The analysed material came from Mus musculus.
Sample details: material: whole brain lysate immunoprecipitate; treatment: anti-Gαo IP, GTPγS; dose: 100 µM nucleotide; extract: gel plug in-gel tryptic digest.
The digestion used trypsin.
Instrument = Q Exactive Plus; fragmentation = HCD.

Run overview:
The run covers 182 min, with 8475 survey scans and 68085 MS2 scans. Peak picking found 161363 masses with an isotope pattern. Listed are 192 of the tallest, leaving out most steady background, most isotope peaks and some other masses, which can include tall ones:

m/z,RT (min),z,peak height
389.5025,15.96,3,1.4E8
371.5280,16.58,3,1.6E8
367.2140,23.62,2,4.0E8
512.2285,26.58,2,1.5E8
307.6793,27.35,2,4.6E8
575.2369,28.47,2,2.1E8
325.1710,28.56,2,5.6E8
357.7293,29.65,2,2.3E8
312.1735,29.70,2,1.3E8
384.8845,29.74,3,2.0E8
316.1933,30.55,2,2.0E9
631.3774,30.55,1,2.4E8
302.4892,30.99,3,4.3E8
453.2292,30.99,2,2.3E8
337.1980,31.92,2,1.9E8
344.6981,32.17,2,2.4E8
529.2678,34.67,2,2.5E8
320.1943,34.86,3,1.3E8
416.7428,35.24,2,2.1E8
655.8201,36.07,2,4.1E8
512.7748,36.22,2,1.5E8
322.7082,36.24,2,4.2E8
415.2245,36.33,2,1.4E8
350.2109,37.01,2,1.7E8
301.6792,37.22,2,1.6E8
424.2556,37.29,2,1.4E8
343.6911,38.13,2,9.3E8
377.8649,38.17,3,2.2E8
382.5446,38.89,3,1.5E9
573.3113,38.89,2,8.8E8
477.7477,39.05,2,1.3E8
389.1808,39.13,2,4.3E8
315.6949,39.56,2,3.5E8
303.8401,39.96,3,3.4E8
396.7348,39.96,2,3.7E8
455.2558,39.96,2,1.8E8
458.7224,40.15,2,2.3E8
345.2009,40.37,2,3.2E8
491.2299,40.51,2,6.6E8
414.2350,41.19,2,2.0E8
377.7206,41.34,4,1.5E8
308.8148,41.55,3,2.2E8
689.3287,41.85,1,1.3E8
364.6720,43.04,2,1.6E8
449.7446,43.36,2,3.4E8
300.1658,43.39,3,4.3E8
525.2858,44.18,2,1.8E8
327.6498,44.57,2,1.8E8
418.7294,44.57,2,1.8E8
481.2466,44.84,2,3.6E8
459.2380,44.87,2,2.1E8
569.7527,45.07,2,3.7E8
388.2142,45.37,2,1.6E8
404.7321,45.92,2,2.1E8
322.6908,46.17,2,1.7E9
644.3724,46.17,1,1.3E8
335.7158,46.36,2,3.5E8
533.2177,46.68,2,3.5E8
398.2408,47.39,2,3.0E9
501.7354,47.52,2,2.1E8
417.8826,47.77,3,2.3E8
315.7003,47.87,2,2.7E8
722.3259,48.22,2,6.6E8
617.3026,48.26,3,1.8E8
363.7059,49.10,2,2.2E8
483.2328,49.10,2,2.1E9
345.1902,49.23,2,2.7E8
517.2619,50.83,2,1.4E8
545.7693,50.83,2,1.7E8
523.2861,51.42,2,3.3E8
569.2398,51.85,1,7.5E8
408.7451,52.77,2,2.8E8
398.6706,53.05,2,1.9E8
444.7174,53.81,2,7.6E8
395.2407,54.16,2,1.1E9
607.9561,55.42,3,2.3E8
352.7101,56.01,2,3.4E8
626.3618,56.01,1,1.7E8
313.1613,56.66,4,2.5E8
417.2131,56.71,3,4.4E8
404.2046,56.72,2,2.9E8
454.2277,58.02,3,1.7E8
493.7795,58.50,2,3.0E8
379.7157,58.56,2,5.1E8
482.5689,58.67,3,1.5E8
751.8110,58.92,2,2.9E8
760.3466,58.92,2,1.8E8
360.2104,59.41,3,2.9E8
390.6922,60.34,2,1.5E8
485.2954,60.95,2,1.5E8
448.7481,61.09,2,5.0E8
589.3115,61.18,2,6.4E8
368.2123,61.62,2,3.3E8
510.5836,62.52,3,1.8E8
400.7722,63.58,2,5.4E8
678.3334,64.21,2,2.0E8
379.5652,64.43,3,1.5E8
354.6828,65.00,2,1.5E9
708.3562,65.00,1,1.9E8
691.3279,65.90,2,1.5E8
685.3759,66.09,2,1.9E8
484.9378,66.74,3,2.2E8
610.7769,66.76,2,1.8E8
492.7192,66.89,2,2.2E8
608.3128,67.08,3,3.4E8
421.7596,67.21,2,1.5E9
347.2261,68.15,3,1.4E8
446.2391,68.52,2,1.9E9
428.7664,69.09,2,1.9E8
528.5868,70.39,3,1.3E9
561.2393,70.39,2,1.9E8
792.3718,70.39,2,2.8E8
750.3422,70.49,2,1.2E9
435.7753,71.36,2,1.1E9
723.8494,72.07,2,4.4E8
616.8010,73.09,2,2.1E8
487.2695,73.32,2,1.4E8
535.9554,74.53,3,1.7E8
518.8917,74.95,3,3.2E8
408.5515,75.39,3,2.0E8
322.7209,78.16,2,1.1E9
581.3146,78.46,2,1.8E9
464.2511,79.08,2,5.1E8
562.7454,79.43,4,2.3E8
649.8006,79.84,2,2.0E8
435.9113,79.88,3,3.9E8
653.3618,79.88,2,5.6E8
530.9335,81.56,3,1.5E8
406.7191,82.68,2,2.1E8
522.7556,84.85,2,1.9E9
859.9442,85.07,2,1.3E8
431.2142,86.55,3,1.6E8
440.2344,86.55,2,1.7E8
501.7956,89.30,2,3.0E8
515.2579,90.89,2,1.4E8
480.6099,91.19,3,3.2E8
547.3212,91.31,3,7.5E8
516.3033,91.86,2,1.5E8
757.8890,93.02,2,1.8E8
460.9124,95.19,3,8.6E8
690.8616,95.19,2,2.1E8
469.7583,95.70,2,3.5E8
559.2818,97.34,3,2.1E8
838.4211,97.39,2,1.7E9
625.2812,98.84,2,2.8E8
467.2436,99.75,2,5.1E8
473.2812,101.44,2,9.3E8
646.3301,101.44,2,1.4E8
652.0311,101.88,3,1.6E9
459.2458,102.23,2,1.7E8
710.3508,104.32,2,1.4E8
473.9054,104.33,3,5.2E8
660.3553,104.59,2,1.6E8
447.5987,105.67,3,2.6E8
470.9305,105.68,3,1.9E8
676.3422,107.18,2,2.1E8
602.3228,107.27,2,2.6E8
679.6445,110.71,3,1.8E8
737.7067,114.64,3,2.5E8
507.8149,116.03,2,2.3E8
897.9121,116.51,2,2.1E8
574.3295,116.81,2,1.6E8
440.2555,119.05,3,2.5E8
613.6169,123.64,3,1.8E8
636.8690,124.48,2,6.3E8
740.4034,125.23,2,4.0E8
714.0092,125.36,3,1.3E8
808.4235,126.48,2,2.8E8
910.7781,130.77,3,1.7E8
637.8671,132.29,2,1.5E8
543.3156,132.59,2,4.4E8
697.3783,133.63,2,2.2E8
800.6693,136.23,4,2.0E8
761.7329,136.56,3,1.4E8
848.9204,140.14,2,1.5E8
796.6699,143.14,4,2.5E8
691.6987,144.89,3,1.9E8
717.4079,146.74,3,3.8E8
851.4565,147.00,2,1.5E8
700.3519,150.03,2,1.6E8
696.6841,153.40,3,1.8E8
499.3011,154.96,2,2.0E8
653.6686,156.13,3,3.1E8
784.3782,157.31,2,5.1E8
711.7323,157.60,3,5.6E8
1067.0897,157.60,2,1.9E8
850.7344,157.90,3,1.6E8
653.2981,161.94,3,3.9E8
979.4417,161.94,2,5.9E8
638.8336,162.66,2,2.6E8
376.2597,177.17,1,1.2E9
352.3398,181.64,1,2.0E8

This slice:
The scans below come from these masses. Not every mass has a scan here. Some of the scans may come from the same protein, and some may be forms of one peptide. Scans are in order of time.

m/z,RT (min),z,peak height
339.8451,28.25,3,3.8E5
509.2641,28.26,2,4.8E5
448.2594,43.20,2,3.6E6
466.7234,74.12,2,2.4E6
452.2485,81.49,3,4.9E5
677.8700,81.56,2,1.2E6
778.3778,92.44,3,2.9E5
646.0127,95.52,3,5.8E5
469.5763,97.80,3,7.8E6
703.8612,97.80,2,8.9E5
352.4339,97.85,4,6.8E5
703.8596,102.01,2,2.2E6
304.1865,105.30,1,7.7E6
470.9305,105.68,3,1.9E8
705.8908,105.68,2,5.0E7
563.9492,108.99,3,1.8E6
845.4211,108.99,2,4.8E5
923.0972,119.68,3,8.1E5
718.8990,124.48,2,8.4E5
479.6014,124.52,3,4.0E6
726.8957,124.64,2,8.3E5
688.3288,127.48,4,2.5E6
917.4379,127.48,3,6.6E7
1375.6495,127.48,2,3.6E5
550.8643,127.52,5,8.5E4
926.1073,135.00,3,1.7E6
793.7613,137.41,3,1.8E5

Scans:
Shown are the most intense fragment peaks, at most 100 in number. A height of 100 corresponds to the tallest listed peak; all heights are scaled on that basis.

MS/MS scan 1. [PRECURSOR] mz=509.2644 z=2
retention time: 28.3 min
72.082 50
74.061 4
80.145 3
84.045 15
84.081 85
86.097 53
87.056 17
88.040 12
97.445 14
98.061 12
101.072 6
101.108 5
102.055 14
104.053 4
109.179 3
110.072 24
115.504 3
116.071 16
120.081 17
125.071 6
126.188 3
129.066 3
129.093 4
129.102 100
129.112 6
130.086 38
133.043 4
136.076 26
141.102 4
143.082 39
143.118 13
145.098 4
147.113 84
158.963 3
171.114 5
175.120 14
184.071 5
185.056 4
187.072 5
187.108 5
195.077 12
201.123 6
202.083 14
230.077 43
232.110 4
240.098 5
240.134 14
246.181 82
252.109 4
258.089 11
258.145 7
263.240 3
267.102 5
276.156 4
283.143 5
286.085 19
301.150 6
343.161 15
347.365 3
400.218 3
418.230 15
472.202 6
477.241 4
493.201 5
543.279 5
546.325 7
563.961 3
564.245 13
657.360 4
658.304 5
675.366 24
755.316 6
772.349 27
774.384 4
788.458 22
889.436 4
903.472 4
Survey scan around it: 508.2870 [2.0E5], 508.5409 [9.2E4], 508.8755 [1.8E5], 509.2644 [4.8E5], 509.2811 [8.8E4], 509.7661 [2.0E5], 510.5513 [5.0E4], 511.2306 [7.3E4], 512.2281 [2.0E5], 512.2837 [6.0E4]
Hits: {"NDLEKGDVK": 0.99}
Source protein: Coatomer subunit beta (Copb1, Q9JIF7)
Explained peaks:
147.11 y1
246.18 y2
418.23 y4
546.33 y5
675.37 y6
788.46 y7
903.47 y8
230.08 b2
343.16 b3
472.20 b4
772.35 b7
129.10 y1-H2O
130.09 y1-NH3
400.22 y4-H2O
657.36 y6-H2O
755.32 b7-NH3
87.06 a1
202.08 a2
240.13 int EK-H2O
258.15 int EK
301.15 int KGD
72.08 imm. V
84.05 imm. E-H2O
84.08 imm. K-NH3
86.10 imm. L/I
88.04 imm. D
101.11 imm. K
102.06 imm. E

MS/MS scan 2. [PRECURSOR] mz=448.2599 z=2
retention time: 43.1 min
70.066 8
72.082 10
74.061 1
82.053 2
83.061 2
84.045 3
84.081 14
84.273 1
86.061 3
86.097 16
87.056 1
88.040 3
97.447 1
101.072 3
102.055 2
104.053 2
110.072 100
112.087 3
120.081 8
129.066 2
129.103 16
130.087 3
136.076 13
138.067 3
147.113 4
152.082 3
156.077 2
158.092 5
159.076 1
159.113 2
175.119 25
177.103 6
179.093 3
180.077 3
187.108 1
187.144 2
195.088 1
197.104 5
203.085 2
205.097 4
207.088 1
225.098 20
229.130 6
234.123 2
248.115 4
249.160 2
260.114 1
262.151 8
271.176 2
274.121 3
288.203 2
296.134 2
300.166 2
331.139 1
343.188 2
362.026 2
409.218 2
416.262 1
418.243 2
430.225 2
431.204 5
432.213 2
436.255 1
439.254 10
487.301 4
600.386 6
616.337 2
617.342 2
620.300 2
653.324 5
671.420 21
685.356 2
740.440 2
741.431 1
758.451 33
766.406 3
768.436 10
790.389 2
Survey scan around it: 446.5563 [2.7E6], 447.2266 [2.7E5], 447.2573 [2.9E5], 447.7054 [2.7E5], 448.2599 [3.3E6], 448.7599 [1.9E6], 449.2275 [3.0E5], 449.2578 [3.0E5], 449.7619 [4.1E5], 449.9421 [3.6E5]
Hits: {"HSALAQLR": 0.99}
Source protein: 2-amino-3-ketobutyrate coenzyme A ligase, mitochondrial (Gcat, O88986)
Explained peaks:
175.12 y1
288.20 y2
416.26 y3
487.30 y4
600.39 y5
671.42 y6
758.45 y7
225.10 b2
296.13 b3
409.22 b4
158.09 y1-NH3
271.18 y2-NH3
740.44 y7-H2O
741.43 y7-NH3
207.09 b2-H2O
197.10 a2
439.25 precursor-H2O++
159.08 int SA
84.05 imm. Q-NH3
86.10 imm. L/I
101.07 imm. Q
110.07 imm. H
112.09 imm. R-NH3

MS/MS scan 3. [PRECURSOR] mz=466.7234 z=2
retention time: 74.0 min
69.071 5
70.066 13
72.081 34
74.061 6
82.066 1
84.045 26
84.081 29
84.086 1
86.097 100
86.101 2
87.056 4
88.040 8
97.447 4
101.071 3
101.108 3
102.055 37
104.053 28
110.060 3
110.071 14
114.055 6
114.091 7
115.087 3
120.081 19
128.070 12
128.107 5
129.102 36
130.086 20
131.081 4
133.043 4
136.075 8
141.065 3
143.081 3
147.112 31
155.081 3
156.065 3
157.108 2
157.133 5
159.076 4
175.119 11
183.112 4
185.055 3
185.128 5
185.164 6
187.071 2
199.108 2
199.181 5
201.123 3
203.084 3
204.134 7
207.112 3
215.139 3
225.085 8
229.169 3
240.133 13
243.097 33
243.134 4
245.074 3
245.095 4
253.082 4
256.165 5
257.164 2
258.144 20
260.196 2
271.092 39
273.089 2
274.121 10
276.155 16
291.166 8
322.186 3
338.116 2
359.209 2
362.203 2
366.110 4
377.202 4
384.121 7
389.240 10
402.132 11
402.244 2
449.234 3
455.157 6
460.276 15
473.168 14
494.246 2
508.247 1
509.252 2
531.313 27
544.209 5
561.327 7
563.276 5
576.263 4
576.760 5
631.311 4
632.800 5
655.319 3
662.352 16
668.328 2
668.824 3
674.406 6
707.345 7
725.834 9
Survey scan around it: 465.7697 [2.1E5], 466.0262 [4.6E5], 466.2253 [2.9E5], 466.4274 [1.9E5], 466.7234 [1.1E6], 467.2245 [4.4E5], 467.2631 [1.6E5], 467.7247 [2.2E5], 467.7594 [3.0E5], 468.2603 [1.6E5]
Hits: {"[Delta:H(2)C(2)]-EDMAALEK": 0.90}
Source protein: Tubulin alpha-1A chain (Tuba1a, P68369) (or a close relative)
Explained peaks:
147.11 y1
276.16 y2
389.24 y3
460.28 y4
531.31 y5
662.35 y6
156.07 b1
271.09 b2
402.13 b3
473.17 b4
544.21 b5
129.10 y1-H2O
130.09 y1-NH3
258.14 y2-H2O
253.08 b2-H2O
384.12 b3-H2O
455.16 b4-H2O
128.07 a1
243.10 a2
115.09 int AA-CO
143.08 int AA
157.13 int AL-CO
185.13 int AL
203.08 int MA
215.14 int LE-CO
243.13 int LE
256.17 int AAL
274.12 int MAA
84.05 imm. E-H2O
84.08 imm. K-NH3
86.10 imm. L/I
88.04 imm. D
101.11 imm. K
102.06 imm. E
104.05 imm. M

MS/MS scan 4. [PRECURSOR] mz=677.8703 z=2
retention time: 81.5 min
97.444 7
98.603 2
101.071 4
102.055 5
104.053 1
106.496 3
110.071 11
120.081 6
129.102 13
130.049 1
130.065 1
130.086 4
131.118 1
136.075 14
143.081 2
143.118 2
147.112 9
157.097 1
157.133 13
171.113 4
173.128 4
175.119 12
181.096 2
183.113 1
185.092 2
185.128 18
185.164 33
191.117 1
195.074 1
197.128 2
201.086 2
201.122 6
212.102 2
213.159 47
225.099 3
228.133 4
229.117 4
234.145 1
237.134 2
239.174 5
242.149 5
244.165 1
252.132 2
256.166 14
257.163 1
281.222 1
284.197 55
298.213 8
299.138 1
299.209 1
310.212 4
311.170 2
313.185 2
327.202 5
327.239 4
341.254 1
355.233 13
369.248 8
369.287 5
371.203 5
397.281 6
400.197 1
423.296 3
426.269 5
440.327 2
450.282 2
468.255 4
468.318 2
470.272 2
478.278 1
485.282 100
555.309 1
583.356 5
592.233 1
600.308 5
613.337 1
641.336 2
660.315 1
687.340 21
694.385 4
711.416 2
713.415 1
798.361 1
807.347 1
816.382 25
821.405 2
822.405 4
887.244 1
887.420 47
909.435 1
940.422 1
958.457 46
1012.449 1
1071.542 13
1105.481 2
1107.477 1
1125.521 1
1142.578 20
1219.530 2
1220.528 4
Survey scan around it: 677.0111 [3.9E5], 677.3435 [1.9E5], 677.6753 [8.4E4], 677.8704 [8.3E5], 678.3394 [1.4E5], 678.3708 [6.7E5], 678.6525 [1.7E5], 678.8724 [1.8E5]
Hits: {"VLALAAESDPNVR": 0.99}
Source protein: Neurexin-2 (Nrxn2, E9Q7X7)
Explained peaks:
175.12 y1
485.28 y4
600.31 y5
687.34 y6
816.38 y7
887.42 y8
958.46 y9
1071.54 y10
1142.58 y11
213.16 b2
284.20 b3
397.28 b4
468.32 b5
257.16 y2-NH3
371.20 y3-NH3
468.26 y4-NH3
185.16 a2
369.29 a4
143.08 int AA
157.13 int LA-CO
185.13 int LA
201.09 int AE
212.10 int PN
256.17 int ALA
298.21 int LAL
311.17 int PNV
327.20 int ALAA
369.25 int LALA
102.06 imm. E

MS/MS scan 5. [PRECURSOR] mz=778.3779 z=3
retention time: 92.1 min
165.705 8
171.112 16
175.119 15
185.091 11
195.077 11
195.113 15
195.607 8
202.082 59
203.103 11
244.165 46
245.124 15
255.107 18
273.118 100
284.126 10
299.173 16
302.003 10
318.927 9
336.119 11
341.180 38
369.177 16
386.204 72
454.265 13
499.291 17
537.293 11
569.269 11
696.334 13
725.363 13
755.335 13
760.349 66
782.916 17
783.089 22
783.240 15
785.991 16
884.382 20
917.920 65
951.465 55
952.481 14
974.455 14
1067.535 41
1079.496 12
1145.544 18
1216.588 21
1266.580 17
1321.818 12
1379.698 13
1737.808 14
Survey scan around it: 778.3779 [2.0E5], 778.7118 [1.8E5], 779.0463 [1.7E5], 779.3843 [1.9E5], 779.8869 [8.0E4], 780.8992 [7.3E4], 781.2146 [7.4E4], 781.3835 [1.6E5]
Hits: {"NSAILPPTC[Carbamidomethyl]LGEEPESTPAHGR": 0.90}
Source protein: Protein phosphatase 1H (Ppm1h, Q3UYC0)
Explained peaks:
175.12 y1
537.29 y5
725.36 y7
951.47 y9
1266.58 y12
1737.81 y16
917.92 y17++
974.46 y18++
202.08 b2
273.12 b3
386.20 b4
499.29 b5
1067.54 b10
255.11 b3-H2O
369.18 b4-NH3
245.12 a3
171.11 int LG
195.11 int PP

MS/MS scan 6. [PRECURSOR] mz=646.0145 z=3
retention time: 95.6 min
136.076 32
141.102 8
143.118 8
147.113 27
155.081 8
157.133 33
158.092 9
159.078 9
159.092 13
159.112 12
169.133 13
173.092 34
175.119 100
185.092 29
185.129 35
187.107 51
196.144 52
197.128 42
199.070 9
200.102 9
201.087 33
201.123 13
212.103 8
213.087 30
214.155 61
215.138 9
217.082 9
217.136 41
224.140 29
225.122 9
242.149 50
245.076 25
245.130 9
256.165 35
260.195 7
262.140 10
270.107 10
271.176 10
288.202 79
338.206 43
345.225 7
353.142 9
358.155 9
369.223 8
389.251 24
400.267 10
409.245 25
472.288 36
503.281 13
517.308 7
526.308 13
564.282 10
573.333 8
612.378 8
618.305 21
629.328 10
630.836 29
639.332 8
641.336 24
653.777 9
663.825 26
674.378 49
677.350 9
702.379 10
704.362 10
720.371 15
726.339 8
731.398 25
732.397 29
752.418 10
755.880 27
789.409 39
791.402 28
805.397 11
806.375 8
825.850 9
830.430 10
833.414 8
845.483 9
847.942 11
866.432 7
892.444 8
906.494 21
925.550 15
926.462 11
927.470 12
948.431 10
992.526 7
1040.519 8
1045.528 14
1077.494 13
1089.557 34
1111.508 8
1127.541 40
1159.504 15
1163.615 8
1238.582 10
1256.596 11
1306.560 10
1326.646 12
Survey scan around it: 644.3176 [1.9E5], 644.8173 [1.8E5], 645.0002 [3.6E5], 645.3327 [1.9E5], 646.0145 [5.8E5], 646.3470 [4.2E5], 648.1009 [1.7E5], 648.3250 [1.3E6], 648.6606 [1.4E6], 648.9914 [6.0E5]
Hits: {"QLLAALAQSNHDTTPTVR": 0.99}
Source protein: Pannexin-2 (Panx2, Q6IMP4)
Explained peaks:
175.12 y1
472.29 y4
573.33 y5
674.38 y6
789.41 y7
926.46 y8
1040.52 y9
1127.54 y10
564.28 y10++
1326.65 y12
663.83 y12++
720.37 y13++
755.88 y14++
791.40 y15++
847.94 y16++
242.15 b2
158.09 y1-NH3
1238.58 y11-NH3
224.14 b2-H2O
225.12 b2-NH3
338.21 b3-NH3
409.25 b4-NH3
214.16 a2
256.17 int LAA
927.47 y8 isotope

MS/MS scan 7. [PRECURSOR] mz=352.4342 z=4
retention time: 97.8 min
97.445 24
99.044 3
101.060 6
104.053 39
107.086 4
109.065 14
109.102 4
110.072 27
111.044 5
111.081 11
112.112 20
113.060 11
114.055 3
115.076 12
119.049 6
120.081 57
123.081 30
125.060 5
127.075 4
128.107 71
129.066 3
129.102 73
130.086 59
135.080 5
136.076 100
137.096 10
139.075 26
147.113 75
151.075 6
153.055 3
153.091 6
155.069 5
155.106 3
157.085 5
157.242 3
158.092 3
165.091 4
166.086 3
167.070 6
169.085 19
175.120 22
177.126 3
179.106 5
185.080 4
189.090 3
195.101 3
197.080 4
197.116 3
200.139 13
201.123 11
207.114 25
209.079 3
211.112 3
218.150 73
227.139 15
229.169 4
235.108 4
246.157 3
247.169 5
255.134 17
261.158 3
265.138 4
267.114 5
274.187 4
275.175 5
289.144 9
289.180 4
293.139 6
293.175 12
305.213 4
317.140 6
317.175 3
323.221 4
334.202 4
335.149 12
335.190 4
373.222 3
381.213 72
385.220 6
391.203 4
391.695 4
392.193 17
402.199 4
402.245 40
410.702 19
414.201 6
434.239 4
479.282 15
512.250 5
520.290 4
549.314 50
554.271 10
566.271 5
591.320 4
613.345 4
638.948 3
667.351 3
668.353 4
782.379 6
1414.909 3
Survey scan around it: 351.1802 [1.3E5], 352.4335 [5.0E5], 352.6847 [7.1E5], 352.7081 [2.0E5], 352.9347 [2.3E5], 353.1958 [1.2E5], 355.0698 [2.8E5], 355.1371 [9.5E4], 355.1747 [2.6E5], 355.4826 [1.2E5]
Hits: {"[Delta:H(2)C(2)]-LDHKFDLMYAK": 0.90}
Source protein: Tubulin alpha-1A chain (Tuba1a, P68369) (or a close relative)
Explained peaks:
147.11 y1
218.15 y2
381.21 y3
512.25 y4
255.13 b2
392.19 b3
520.29 b4
667.35 b5
782.38 b6
391.70 b6++
129.10 y1-H2O
130.09 y1-NH3
200.14 y2-H2O
201.12 y2-NH3
112.11 a1
227.14 a2
207.11 int YA-CO
235.11 int YA
104.05 imm. M
110.07 imm. H
120.08 imm. F
136.08 imm. Y

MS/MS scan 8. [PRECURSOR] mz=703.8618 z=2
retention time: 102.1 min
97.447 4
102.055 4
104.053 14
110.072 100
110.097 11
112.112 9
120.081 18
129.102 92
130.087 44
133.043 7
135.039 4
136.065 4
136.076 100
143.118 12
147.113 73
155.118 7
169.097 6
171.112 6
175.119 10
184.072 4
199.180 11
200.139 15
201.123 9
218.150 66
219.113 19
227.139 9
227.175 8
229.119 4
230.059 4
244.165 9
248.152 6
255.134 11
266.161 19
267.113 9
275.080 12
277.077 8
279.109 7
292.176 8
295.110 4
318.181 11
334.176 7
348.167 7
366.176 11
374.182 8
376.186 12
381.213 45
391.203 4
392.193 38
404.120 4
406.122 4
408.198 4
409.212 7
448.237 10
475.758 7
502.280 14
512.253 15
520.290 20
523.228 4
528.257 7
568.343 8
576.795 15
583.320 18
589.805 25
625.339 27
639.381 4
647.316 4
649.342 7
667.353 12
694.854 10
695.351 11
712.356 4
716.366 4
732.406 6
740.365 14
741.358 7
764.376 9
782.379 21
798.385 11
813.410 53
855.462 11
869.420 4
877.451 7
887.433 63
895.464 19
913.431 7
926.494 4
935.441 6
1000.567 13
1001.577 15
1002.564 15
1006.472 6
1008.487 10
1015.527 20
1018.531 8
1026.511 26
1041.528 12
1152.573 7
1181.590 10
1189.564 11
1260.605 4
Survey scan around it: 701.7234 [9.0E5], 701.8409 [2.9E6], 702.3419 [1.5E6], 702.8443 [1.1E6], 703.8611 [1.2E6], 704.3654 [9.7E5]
The same neutral mass as scan 7, at another charge, but 4 min later. Recurring here: that scan's b3, b4, b5, b6, y1, y2, y3 and y4.
Hits: {"[Delta:H(2)C(2)]-LDHKFDLMYAK": 0.70, "none of these": 0.30}
Source protein: Tubulin alpha-1A chain (Tuba1a, P68369) (or a close relative), if the peptide is right
Explained peaks:
147.11 y1
218.15 y2
381.21 y3
512.25 y4
625.34 y5
740.37 y6
887.43 y7
1015.53 y8
1152.57 y9
576.80 y9++
255.13 b2
392.19 b3
520.29 b4
667.35 b5
334.18 b5++
782.38 b6
895.46 b7
448.24 b7++
1026.51 b8
1189.56 b9
1260.61 b10
129.10 y1-H2O
130.09 y1-NH3
200.14 y2-H2O
201.12 y2-NH3
869.42 y7-H2O
374.18 b3-H2O
502.28 b4-H2O
649.34 b5-H2O
764.38 b6-H2O
877.45 b7-H2O
1008.49 b8-H2O
112.11 a1
227.14 a2
694.85 precursor-H2O++
695.35 precursor-NH3++
229.12 int DL
266.16 int HK
295.11 int MY
376.19 int FDL
408.20 int LMY
528.26 int DHKF
104.05 imm. M
110.07 imm. H
120.08 imm. F
136.08 imm. Y

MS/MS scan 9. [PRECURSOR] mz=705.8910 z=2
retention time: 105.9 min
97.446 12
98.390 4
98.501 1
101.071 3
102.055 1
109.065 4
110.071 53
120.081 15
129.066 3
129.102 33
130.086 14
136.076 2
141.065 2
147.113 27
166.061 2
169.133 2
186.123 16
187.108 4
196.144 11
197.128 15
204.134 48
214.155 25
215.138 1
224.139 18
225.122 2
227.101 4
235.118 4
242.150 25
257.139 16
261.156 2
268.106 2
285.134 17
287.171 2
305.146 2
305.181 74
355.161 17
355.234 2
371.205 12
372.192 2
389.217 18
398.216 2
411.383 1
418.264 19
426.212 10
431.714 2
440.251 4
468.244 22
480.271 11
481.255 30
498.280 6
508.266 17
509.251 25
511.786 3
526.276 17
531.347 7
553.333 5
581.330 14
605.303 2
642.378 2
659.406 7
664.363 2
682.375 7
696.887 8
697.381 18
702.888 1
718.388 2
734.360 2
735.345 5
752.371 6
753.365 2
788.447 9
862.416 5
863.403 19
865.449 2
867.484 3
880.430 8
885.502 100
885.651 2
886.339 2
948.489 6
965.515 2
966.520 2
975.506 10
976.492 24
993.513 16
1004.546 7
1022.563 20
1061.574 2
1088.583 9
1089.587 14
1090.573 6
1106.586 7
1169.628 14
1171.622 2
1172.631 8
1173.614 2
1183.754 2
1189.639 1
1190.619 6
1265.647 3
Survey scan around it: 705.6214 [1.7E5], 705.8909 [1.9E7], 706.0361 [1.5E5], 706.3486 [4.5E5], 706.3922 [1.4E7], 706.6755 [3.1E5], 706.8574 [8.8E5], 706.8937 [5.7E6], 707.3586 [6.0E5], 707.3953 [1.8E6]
Hits: {"QLFHPEQLITGK": 0.99}
Source protein: Tubulin alpha-1A chain (Tuba1a, P68369) (or a close relative)
Explained peaks:
147.11 y1
204.13 y2
305.18 y3
418.26 y4
531.35 y5
659.41 y6
788.45 y7
885.50 y8
1022.56 y9
511.79 y9++
1169.63 y10
242.15 b2
389.22 b3
526.28 b4
752.37 b6
880.43 b7
993.51 b8
129.10 y1-H2O
130.09 y1-NH3
186.12 y2-H2O
187.11 y2-NH3
287.17 y3-H2O
642.38 y6-NH3
867.48 y8-H2O
1004.55 y9-H2O
224.14 b2-H2O
225.12 b2-NH3
371.21 b3-H2O
372.19 b3-NH3
508.27 b4-H2O
509.25 b4-NH3
734.36 b6-H2O
735.35 b6-NH3
862.42 b7-H2O
863.40 b7-NH3
431.71 b7-H2O++
975.51 b8-H2O
976.49 b8-NH3
1088.58 b9-H2O
1189.64 b10-H2O
1190.62 b10-NH3
101.07 a1
214.16 a2
498.28 a4
965.52 a8
696.89 precursor-H2O++
697.38 precursor-NH3++
197.13 int IT-H2O
215.14 int IT
227.10 int PE
235.12 int HP
257.14 int FH-CO
285.13 int FH
355.16 int PEQ
355.23 int QLI
398.22 int LFH
468.24 int PEQL
581.33 int PEQLI
682.38 int PEQLIT
102.06 imm. E
110.07 imm. H
120.08 imm. F
966.52 a8 isotope

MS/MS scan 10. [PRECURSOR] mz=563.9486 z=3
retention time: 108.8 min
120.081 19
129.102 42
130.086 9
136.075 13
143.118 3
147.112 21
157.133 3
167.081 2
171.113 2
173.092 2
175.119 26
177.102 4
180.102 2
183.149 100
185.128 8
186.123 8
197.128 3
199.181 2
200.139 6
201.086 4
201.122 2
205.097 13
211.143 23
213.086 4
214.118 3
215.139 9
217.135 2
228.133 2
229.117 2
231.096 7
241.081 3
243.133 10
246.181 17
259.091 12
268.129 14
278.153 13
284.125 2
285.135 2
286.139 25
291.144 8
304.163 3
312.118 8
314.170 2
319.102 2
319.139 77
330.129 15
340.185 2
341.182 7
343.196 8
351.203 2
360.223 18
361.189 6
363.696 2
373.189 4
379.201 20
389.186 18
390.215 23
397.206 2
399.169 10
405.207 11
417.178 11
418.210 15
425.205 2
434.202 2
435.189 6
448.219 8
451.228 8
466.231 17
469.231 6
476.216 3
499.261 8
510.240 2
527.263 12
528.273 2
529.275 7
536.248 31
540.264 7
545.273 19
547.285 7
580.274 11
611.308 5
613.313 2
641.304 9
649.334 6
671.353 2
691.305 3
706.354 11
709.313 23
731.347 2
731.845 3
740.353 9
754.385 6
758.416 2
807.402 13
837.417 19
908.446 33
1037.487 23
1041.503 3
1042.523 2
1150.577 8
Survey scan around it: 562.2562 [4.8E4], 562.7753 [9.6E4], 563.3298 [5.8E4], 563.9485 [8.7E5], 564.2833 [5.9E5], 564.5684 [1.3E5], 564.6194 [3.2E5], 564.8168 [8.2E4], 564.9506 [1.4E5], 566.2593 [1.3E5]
Hits: {"LEFHNIETGIMTER": 0.99}
Source protein: Neurexin-2 (Nrxn2, E9Q7X7)
Explained peaks:
175.12 y1
304.16 y2
405.21 y3
536.25 y4
649.33 y5
706.35 y6
807.40 y7
243.13 b2
527.26 b4
641.30 b5
754.39 b6
1041.50 b9
215.14 a2
613.31 a5
120.08 imm. F

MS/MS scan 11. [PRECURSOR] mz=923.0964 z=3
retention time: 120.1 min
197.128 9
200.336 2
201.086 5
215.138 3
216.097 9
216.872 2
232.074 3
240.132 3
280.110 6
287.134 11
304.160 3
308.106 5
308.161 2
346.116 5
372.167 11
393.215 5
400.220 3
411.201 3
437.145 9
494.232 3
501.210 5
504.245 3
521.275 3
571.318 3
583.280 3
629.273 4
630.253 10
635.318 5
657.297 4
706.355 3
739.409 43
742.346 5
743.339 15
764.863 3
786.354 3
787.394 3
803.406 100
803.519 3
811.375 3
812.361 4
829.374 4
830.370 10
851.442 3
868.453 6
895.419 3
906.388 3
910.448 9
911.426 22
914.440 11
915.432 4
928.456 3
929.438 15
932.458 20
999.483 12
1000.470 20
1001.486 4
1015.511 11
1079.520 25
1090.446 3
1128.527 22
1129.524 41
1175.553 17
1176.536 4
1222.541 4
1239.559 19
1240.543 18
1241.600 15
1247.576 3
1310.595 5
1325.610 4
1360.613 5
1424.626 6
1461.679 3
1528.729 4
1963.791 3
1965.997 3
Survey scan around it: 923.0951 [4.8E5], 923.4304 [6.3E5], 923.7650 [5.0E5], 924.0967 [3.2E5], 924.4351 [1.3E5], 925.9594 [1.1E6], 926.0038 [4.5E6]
Hits: {"AYHEQ[Deamidated]LSVAEITNAC[Carbamidomethyl]FEPANQM[Oxidation]VK": 0.95}
Source protein: Tubulin alpha-1A chain (Tuba1a, P68369) (or a close relative)
Explained peaks:
393.22 y3
521.28 y4
635.32 y5
706.36 y6
803.41 y7
932.46 y8
1079.52 y9
1239.56 y10
1310.60 y11
1424.63 y12
372.17 b3
501.21 b4
630.25 b5
743.34 b6
830.37 b7
929.44 b8
1000.47 b9
1129.52 b10
1528.73 b14
764.86 b14++
504.25 y4-NH3
571.32 y5-CH4SO
739.41 y7-CH4SO
868.45 y8-CH4SO
914.44 y8-H2O
915.43 y8-NH3
1175.55 y10-CH4SO
1222.54 y10-NH3
1461.68 y13-CH4SO
811.38 y14-NH3++
812.36 b7-H2O
911.43 b8-H2O
197.13 int IT-H2O
201.09 int AE
215.14 int IT
216.10 int TN
232.07 int AC[Carbamidomethyl]
280.11 int C[Carbamidomethyl]F-CO
287.13 int TNA
308.11 int C[Carbamidomethyl]F
346.12 int NAC[Carbamidomethyl]
400.22 int ITNA
411.20 int PANQ

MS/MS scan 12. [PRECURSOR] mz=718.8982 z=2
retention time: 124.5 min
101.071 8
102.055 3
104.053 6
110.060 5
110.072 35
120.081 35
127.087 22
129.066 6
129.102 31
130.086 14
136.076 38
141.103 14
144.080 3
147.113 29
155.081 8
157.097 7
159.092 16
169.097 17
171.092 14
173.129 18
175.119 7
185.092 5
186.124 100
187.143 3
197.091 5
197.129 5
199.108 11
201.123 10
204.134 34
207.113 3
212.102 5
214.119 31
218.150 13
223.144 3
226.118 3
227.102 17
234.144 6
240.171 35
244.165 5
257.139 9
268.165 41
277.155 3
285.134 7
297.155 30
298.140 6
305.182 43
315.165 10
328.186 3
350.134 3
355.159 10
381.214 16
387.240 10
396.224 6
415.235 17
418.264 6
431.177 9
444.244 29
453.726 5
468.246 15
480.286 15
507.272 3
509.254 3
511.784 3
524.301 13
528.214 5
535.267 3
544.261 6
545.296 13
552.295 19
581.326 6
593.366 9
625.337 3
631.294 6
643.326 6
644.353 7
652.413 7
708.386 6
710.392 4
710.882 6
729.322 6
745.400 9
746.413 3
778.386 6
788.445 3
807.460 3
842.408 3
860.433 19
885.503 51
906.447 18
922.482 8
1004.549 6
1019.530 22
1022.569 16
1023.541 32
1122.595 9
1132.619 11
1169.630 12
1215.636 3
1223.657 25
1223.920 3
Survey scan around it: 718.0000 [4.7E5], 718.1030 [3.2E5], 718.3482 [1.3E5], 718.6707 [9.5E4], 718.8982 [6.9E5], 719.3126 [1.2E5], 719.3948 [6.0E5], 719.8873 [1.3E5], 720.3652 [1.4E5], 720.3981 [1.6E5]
Compared with scan 9, the neutral mass is about 26.01 Da heavier. Recurring here: that scan's y2, y3, y4, y7, y8, y9, y9++ and y10. Shifted by that mass: scan 9's b2 to 268.17, b3 to 415.24, b4 to 552.30, b6 to 778.39, b7 to 906.45.
Hits: {"[Delta:H(2)C(2)]-QLFHPEQLITGK": 0.90}
Source protein: Tubulin alpha-1A chain (Tuba1a, P68369) (or a close relative)
Explained peaks:
147.11 y1
204.13 y2
305.18 y3
418.26 y4
788.45 y7
885.50 y8
1022.57 y9
511.78 y9++
1169.63 y10
155.08 b1
268.17 b2
415.24 b3
552.30 b4
778.39 b6
906.45 b7
453.73 b7++
1019.53 b8
1132.62 b9
129.10 y1-H2O
130.09 y1-NH3
186.12 y2-H2O
1004.55 y9-H2O
535.27 b4-NH3
127.09 a1
240.17 a2
387.24 a3
524.30 a4
710.39 precursor-NH3++
355.16 int PEQ
468.25 int PEQL
581.33 int PEQLI
101.07 imm. Q
102.06 imm. E
110.07 imm. H
120.08 imm. F

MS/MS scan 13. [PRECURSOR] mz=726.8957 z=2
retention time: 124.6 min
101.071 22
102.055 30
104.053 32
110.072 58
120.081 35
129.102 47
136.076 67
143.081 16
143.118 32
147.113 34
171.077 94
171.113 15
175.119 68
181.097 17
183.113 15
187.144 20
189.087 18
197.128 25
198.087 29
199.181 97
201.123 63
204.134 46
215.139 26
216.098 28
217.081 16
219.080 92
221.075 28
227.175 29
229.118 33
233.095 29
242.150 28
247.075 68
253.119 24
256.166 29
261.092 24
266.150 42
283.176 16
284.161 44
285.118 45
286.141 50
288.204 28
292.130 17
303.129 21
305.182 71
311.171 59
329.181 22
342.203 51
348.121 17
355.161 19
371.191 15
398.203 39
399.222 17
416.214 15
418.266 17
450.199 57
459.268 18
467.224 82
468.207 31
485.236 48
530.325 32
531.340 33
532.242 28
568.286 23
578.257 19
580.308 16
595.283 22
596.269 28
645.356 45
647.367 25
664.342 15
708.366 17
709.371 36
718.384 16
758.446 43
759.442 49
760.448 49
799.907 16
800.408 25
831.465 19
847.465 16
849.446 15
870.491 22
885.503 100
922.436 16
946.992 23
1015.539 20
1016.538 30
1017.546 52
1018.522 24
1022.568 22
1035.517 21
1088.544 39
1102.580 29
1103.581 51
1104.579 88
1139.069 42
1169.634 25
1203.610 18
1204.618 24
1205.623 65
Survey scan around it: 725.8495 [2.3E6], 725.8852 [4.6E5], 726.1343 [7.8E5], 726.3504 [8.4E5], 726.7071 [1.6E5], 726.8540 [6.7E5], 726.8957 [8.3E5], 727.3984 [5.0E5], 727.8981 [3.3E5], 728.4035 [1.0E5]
Compared with scan 9, this peptide measures about 42.01 Da heavier. Recurring here: scan 9's y1, y2, y3, y4, y8, y9 and y10. Shifted by that mass: that scan's b2 to 284.16, b4 to 568.29, b7 to 922.44, b8 to 1035.52.
Hits: {"[Acetyl]-QLFHPEQLITGK": 0.90}
Source protein: Tubulin alpha-1A chain (Tuba1a, P68369) (or a close relative)
Explained peaks:
147.11 y1
204.13 y2
305.18 y3
418.27 y4
885.50 y8
1022.57 y9
1169.63 y10
171.08 b1
284.16 b2
568.29 b4
922.44 b7
1035.52 b8
129.10 y1-H2O
266.15 b2-H2O
143.08 a1
256.17 a2
718.38 precursor-NH3++
355.16 int PEQ
371.19 int EQL
101.07 imm. Q
102.06 imm. E
110.07 imm. H
120.08 imm. F

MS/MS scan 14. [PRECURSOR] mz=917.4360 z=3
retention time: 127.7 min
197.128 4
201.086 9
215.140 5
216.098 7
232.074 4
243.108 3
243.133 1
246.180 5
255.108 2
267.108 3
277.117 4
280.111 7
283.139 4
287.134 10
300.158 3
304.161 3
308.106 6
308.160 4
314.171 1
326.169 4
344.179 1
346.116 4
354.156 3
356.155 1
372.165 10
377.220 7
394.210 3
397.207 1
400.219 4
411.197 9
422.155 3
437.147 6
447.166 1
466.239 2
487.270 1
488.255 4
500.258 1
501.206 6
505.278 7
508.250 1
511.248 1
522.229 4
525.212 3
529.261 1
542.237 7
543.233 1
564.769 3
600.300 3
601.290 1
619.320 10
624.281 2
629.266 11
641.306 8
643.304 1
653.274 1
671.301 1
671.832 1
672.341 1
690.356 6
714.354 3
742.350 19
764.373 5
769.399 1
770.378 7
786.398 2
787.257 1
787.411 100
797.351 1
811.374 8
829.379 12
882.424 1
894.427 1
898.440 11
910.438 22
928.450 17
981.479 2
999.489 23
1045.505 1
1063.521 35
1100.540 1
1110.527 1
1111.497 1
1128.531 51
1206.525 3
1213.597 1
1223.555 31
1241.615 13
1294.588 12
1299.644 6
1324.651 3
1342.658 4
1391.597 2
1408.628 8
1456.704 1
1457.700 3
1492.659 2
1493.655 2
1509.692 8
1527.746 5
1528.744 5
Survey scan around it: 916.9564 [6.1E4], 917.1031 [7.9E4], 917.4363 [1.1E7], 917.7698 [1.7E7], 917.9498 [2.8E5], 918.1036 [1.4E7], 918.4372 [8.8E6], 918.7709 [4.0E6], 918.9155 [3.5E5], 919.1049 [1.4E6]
Hits: {"AYHEQLSVAEITNAC[Carbamidomethyl]FEPANQMVK": 0.99}
Source protein: Tubulin alpha-1A chain (Tuba1a, P68369) (or a close relative)
Explained peaks:
246.18 y2
377.22 y3
505.28 y4
619.32 y5
690.36 y6
787.41 y7
394.21 y7++
1063.52 y9
1223.56 y10
1294.59 y11
1408.63 y12
1509.69 y13
372.17 b3
501.21 b4
629.27 b5
742.35 b6
829.38 b7
928.45 b8
999.49 b9
1128.53 b10
564.77 b10++
1241.62 b11
1342.66 b12
671.83 b12++
1456.70 b13
1527.75 b14
764.37 b14++
487.27 y4-H2O
488.26 y4-NH3
770.38 y7-NH3
898.44 y8-H2O
1045.51 y9-H2O
1206.53 y10-NH3
1391.60 y12-NH3
1492.66 y13-NH3
354.16 b3-H2O
811.37 b7-H2O
910.44 b8-H2O
981.48 b9-H2O
1110.53 b10-H2O
1111.50 b10-NH3
1324.65 b12-H2O
714.35 a6
1100.54 a10
197.13 int IT-H2O
201.09 int AE
215.14 int IT
216.10 int TN
232.07 int AC[Carbamidomethyl]
243.11 int NQ
243.13 int EI
267.11 int HE
277.12 int FE
280.11 int C[Carbamidomethyl]F-CO
283.14 int PAN
287.13 int TNA
308.11 int C[Carbamidomethyl]F
314.17 int AEI
326.17 int EIT-H2O
344.18 int EIT
346.12 int NAC[Carbamidomethyl]
400.22 int ITNA
411.20 int PANQ
437.15 int C[Carbamidomethyl]FE
447.17 int TNAC[Carbamidomethyl]
508.25 int HEQL
542.24 int PANQM
641.31 int PANQMV
1493.66 y13-NH3 isotope
1528.74 b14 isotope

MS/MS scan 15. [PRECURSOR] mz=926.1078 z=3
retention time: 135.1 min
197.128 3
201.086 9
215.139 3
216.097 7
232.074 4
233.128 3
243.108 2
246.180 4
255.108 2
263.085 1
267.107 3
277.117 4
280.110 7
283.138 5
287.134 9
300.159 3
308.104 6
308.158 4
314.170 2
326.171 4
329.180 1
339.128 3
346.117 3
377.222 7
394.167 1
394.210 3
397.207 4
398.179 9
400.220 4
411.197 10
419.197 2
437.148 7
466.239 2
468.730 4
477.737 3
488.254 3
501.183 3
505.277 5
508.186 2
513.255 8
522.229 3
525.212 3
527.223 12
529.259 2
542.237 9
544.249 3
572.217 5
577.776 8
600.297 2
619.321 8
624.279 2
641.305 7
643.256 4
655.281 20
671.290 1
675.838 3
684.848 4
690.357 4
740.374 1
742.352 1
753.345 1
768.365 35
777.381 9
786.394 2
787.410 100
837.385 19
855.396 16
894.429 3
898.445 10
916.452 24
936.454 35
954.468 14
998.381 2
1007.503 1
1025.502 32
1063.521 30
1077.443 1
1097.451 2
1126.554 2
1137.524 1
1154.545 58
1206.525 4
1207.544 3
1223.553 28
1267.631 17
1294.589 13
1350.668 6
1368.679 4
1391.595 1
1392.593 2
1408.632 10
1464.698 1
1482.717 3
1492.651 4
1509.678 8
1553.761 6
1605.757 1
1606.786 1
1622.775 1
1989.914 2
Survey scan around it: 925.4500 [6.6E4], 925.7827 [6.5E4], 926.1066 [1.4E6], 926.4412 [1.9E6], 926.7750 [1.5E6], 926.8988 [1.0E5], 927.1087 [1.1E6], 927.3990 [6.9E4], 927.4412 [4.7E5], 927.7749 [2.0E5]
Against scan 14, the neutral mass is about 26.02 Da heavier. Shared peaks include that scan's y6, y7, y7++, y9, y10, y11, y12 and y13. Shifted by that mass: scan 14's b3 to 398.18, b4 to 527.22, b5 to 655.28, b6 to 768.37, b7 to 855.40.
Hits: {"[Delta:H(2)C(2)]-AYHEQLSVAEITNAC[Carbamidomethyl]FEPANQMVK": 0.80, "none of these": 0.20}
Source protein: Tubulin alpha-1A chain (Tuba1a, P68369) (or a close relative), if the peptide is right
Explained peaks:
246.18 y2
377.22 y3
505.28 y4
619.32 y5
690.36 y6
787.41 y7
394.21 y7++
916.45 y8
1063.52 y9
1223.55 y10
1294.59 y11
1408.63 y12
1509.68 y13
1622.78 y14
398.18 b3
527.22 b4
655.28 b5
768.37 b6
855.40 b7
954.47 b8
477.74 b8++
1025.50 b9
513.26 b9++
1154.55 b10
577.78 b10++
1267.63 b11
1368.68 b12
684.85 b12++
1482.72 b13
1553.76 b14
777.38 b14++
488.25 y4-NH3
898.45 y8-H2O
1206.53 y10-NH3
1391.60 y12-NH3
1492.65 y13-NH3
255.11 b4-H2O++
837.39 b7-H2O
419.20 b7-H2O++
936.45 b8-H2O
468.73 b8-H2O++
1137.52 b10-NH3
1350.67 b12-H2O
675.84 b12-H2O++
1464.70 b13-H2O
233.13 a2
740.37 a6
1126.55 a10
197.13 int IT-H2O
201.09 int AE
215.14 int IT
216.10 int TN
232.07 int AC[Carbamidomethyl]
243.11 int NQ
267.11 int HE
277.12 int FE
280.11 int C[Carbamidomethyl]F-CO
283.14 int PAN
287.13 int TNA
308.10 int C[Carbamidomethyl]F
314.17 int AEI
329.18 int QLS
346.12 int NAC[Carbamidomethyl]
400.22 int ITNA
411.20 int PANQ
437.15 int C[Carbamidomethyl]FE
508.19 int AC[Carbamidomethyl]FE
542.24 int PANQM
641.31 int PANQMV
1392.59 y12-NH3 isotope

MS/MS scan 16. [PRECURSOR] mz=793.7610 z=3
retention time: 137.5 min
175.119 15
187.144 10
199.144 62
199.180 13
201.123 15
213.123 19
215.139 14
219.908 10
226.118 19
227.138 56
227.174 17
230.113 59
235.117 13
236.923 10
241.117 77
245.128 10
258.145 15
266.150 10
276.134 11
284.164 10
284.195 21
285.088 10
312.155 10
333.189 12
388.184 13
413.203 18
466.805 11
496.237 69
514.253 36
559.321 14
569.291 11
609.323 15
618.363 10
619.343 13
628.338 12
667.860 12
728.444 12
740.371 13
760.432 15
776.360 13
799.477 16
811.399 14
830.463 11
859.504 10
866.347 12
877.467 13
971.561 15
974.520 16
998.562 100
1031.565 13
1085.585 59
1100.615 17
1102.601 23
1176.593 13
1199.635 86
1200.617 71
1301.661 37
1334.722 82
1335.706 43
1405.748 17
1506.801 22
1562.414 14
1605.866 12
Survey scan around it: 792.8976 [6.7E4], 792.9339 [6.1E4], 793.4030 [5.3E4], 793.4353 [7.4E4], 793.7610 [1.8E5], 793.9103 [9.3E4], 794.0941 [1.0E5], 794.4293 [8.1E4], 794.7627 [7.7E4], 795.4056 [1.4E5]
Hits: {"[Delta:H(2)C(2)]-ISGETIFVTAPHEATAGIIGVNR": 0.90}
Source protein: Clathrin heavy chain 1 (Cltc, Q68FD5)
Explained peaks:
175.12 y1
728.44 y7
799.48 y8
971.56 y10
1100.62 y11
619.34 y12++
1334.72 y13
667.86 y13++
1405.75 y14
1506.80 y15
1605.87 y16
227.14 b2
284.16 b3
413.20 b4
514.25 b5
974.52 b9
740.37 b14++
266.15 b3-H2O
496.24 b5-H2O
609.32 b6-H2O
199.14 a2
230.11 int TAG
284.20 int GII

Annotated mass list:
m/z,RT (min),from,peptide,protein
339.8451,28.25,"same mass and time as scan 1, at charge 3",NDLEKGDVK,Copb1
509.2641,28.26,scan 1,NDLEKGDVK,Copb1
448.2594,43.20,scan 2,HSALAQLR,Gcat
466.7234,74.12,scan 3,[Delta:H(2)C(2)]-EDMAALEK,Tuba1a (or a close relative)
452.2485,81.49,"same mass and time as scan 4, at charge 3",VLALAAESDPNVR,Nrxn2
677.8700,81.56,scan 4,VLALAAESDPNVR,Nrxn2
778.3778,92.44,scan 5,NSAILPPTC[Carbamidomethyl]LGEEPESTPAHGR,Ppm1h
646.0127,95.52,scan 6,QLLAALAQSNHDTTPTVR,Panx2
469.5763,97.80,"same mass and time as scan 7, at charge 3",[Delta:H(2)C(2)]-LDHKFDLMYAK,Tuba1a (or a close relative)
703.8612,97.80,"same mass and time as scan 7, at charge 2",[Delta:H(2)C(2)]-LDHKFDLMYAK,Tuba1a (or a close relative)
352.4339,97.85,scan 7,[Delta:H(2)C(2)]-LDHKFDLMYAK,Tuba1a (or a close relative)
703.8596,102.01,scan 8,[Delta:H(2)C(2)]-LDHKFDLMYAK (uncertain),"Tuba1a (or a close relative), if the peptide is right"
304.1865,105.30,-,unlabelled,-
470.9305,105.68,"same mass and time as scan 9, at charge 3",QLFHPEQLITGK,Tuba1a (or a close relative)
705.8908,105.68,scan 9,QLFHPEQLITGK,Tuba1a (or a close relative)
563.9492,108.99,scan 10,LEFHNIETGIMTER,Nrxn2
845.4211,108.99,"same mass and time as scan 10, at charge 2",LEFHNIETGIMTER,Nrxn2
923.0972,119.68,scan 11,AYHEQ[Deamidated]LSVAEITNAC[Carbamidomethyl]FEPANQM[Oxidation]VK,Tuba1a (or a close relative)
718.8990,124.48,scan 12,[Delta:H(2)C(2)]-QLFHPEQLITGK,Tuba1a (or a close relative)
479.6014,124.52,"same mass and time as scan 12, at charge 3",[Delta:H(2)C(2)]-QLFHPEQLITGK,Tuba1a (or a close relative)
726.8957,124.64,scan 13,[Acetyl]-QLFHPEQLITGK,Tuba1a (or a close relative)
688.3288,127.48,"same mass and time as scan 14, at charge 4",AYHEQLSVAEITNAC[Carbamidomethyl]FEPANQMVK,Tuba1a (or a close relative)
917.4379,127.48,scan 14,AYHEQLSVAEITNAC[Carbamidomethyl]FEPANQMVK,Tuba1a (or a close relative)
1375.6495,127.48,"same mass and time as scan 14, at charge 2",AYHEQLSVAEITNAC[Carbamidomethyl]FEPANQMVK,Tuba1a (or a close relative)
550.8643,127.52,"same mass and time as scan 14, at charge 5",AYHEQLSVAEITNAC[Carbamidomethyl]FEPANQMVK,Tuba1a (or a close relative)
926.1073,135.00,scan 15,[Delta:H(2)C(2)]-AYHEQLSVAEITNAC[Carbamidomethyl]FEPANQMVK (uncertain),"Tuba1a (or a close relative), if the peptide is right"
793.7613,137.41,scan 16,[Delta:H(2)C(2)]-ISGETIFVTAPHEATAGIIGVNR,Cltc

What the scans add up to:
- Scans 3, 7, 9, 11, 12, 13 and 14: 4 peptides of Tubulin alpha-1A chain (Tuba1a, P68369). These scans cover residues 85-96, 281-304, 391-401 and 423-430 of its 451 residues. Each could also come from a close relative. Scans 8 and 15 may belong here too.
- Scans 4 and 10: 2 peptides of Neurexin-2 (Nrxn2, E9Q7X7). These scans cover residues 855-868 and 1320-1332 of its 1710 residues.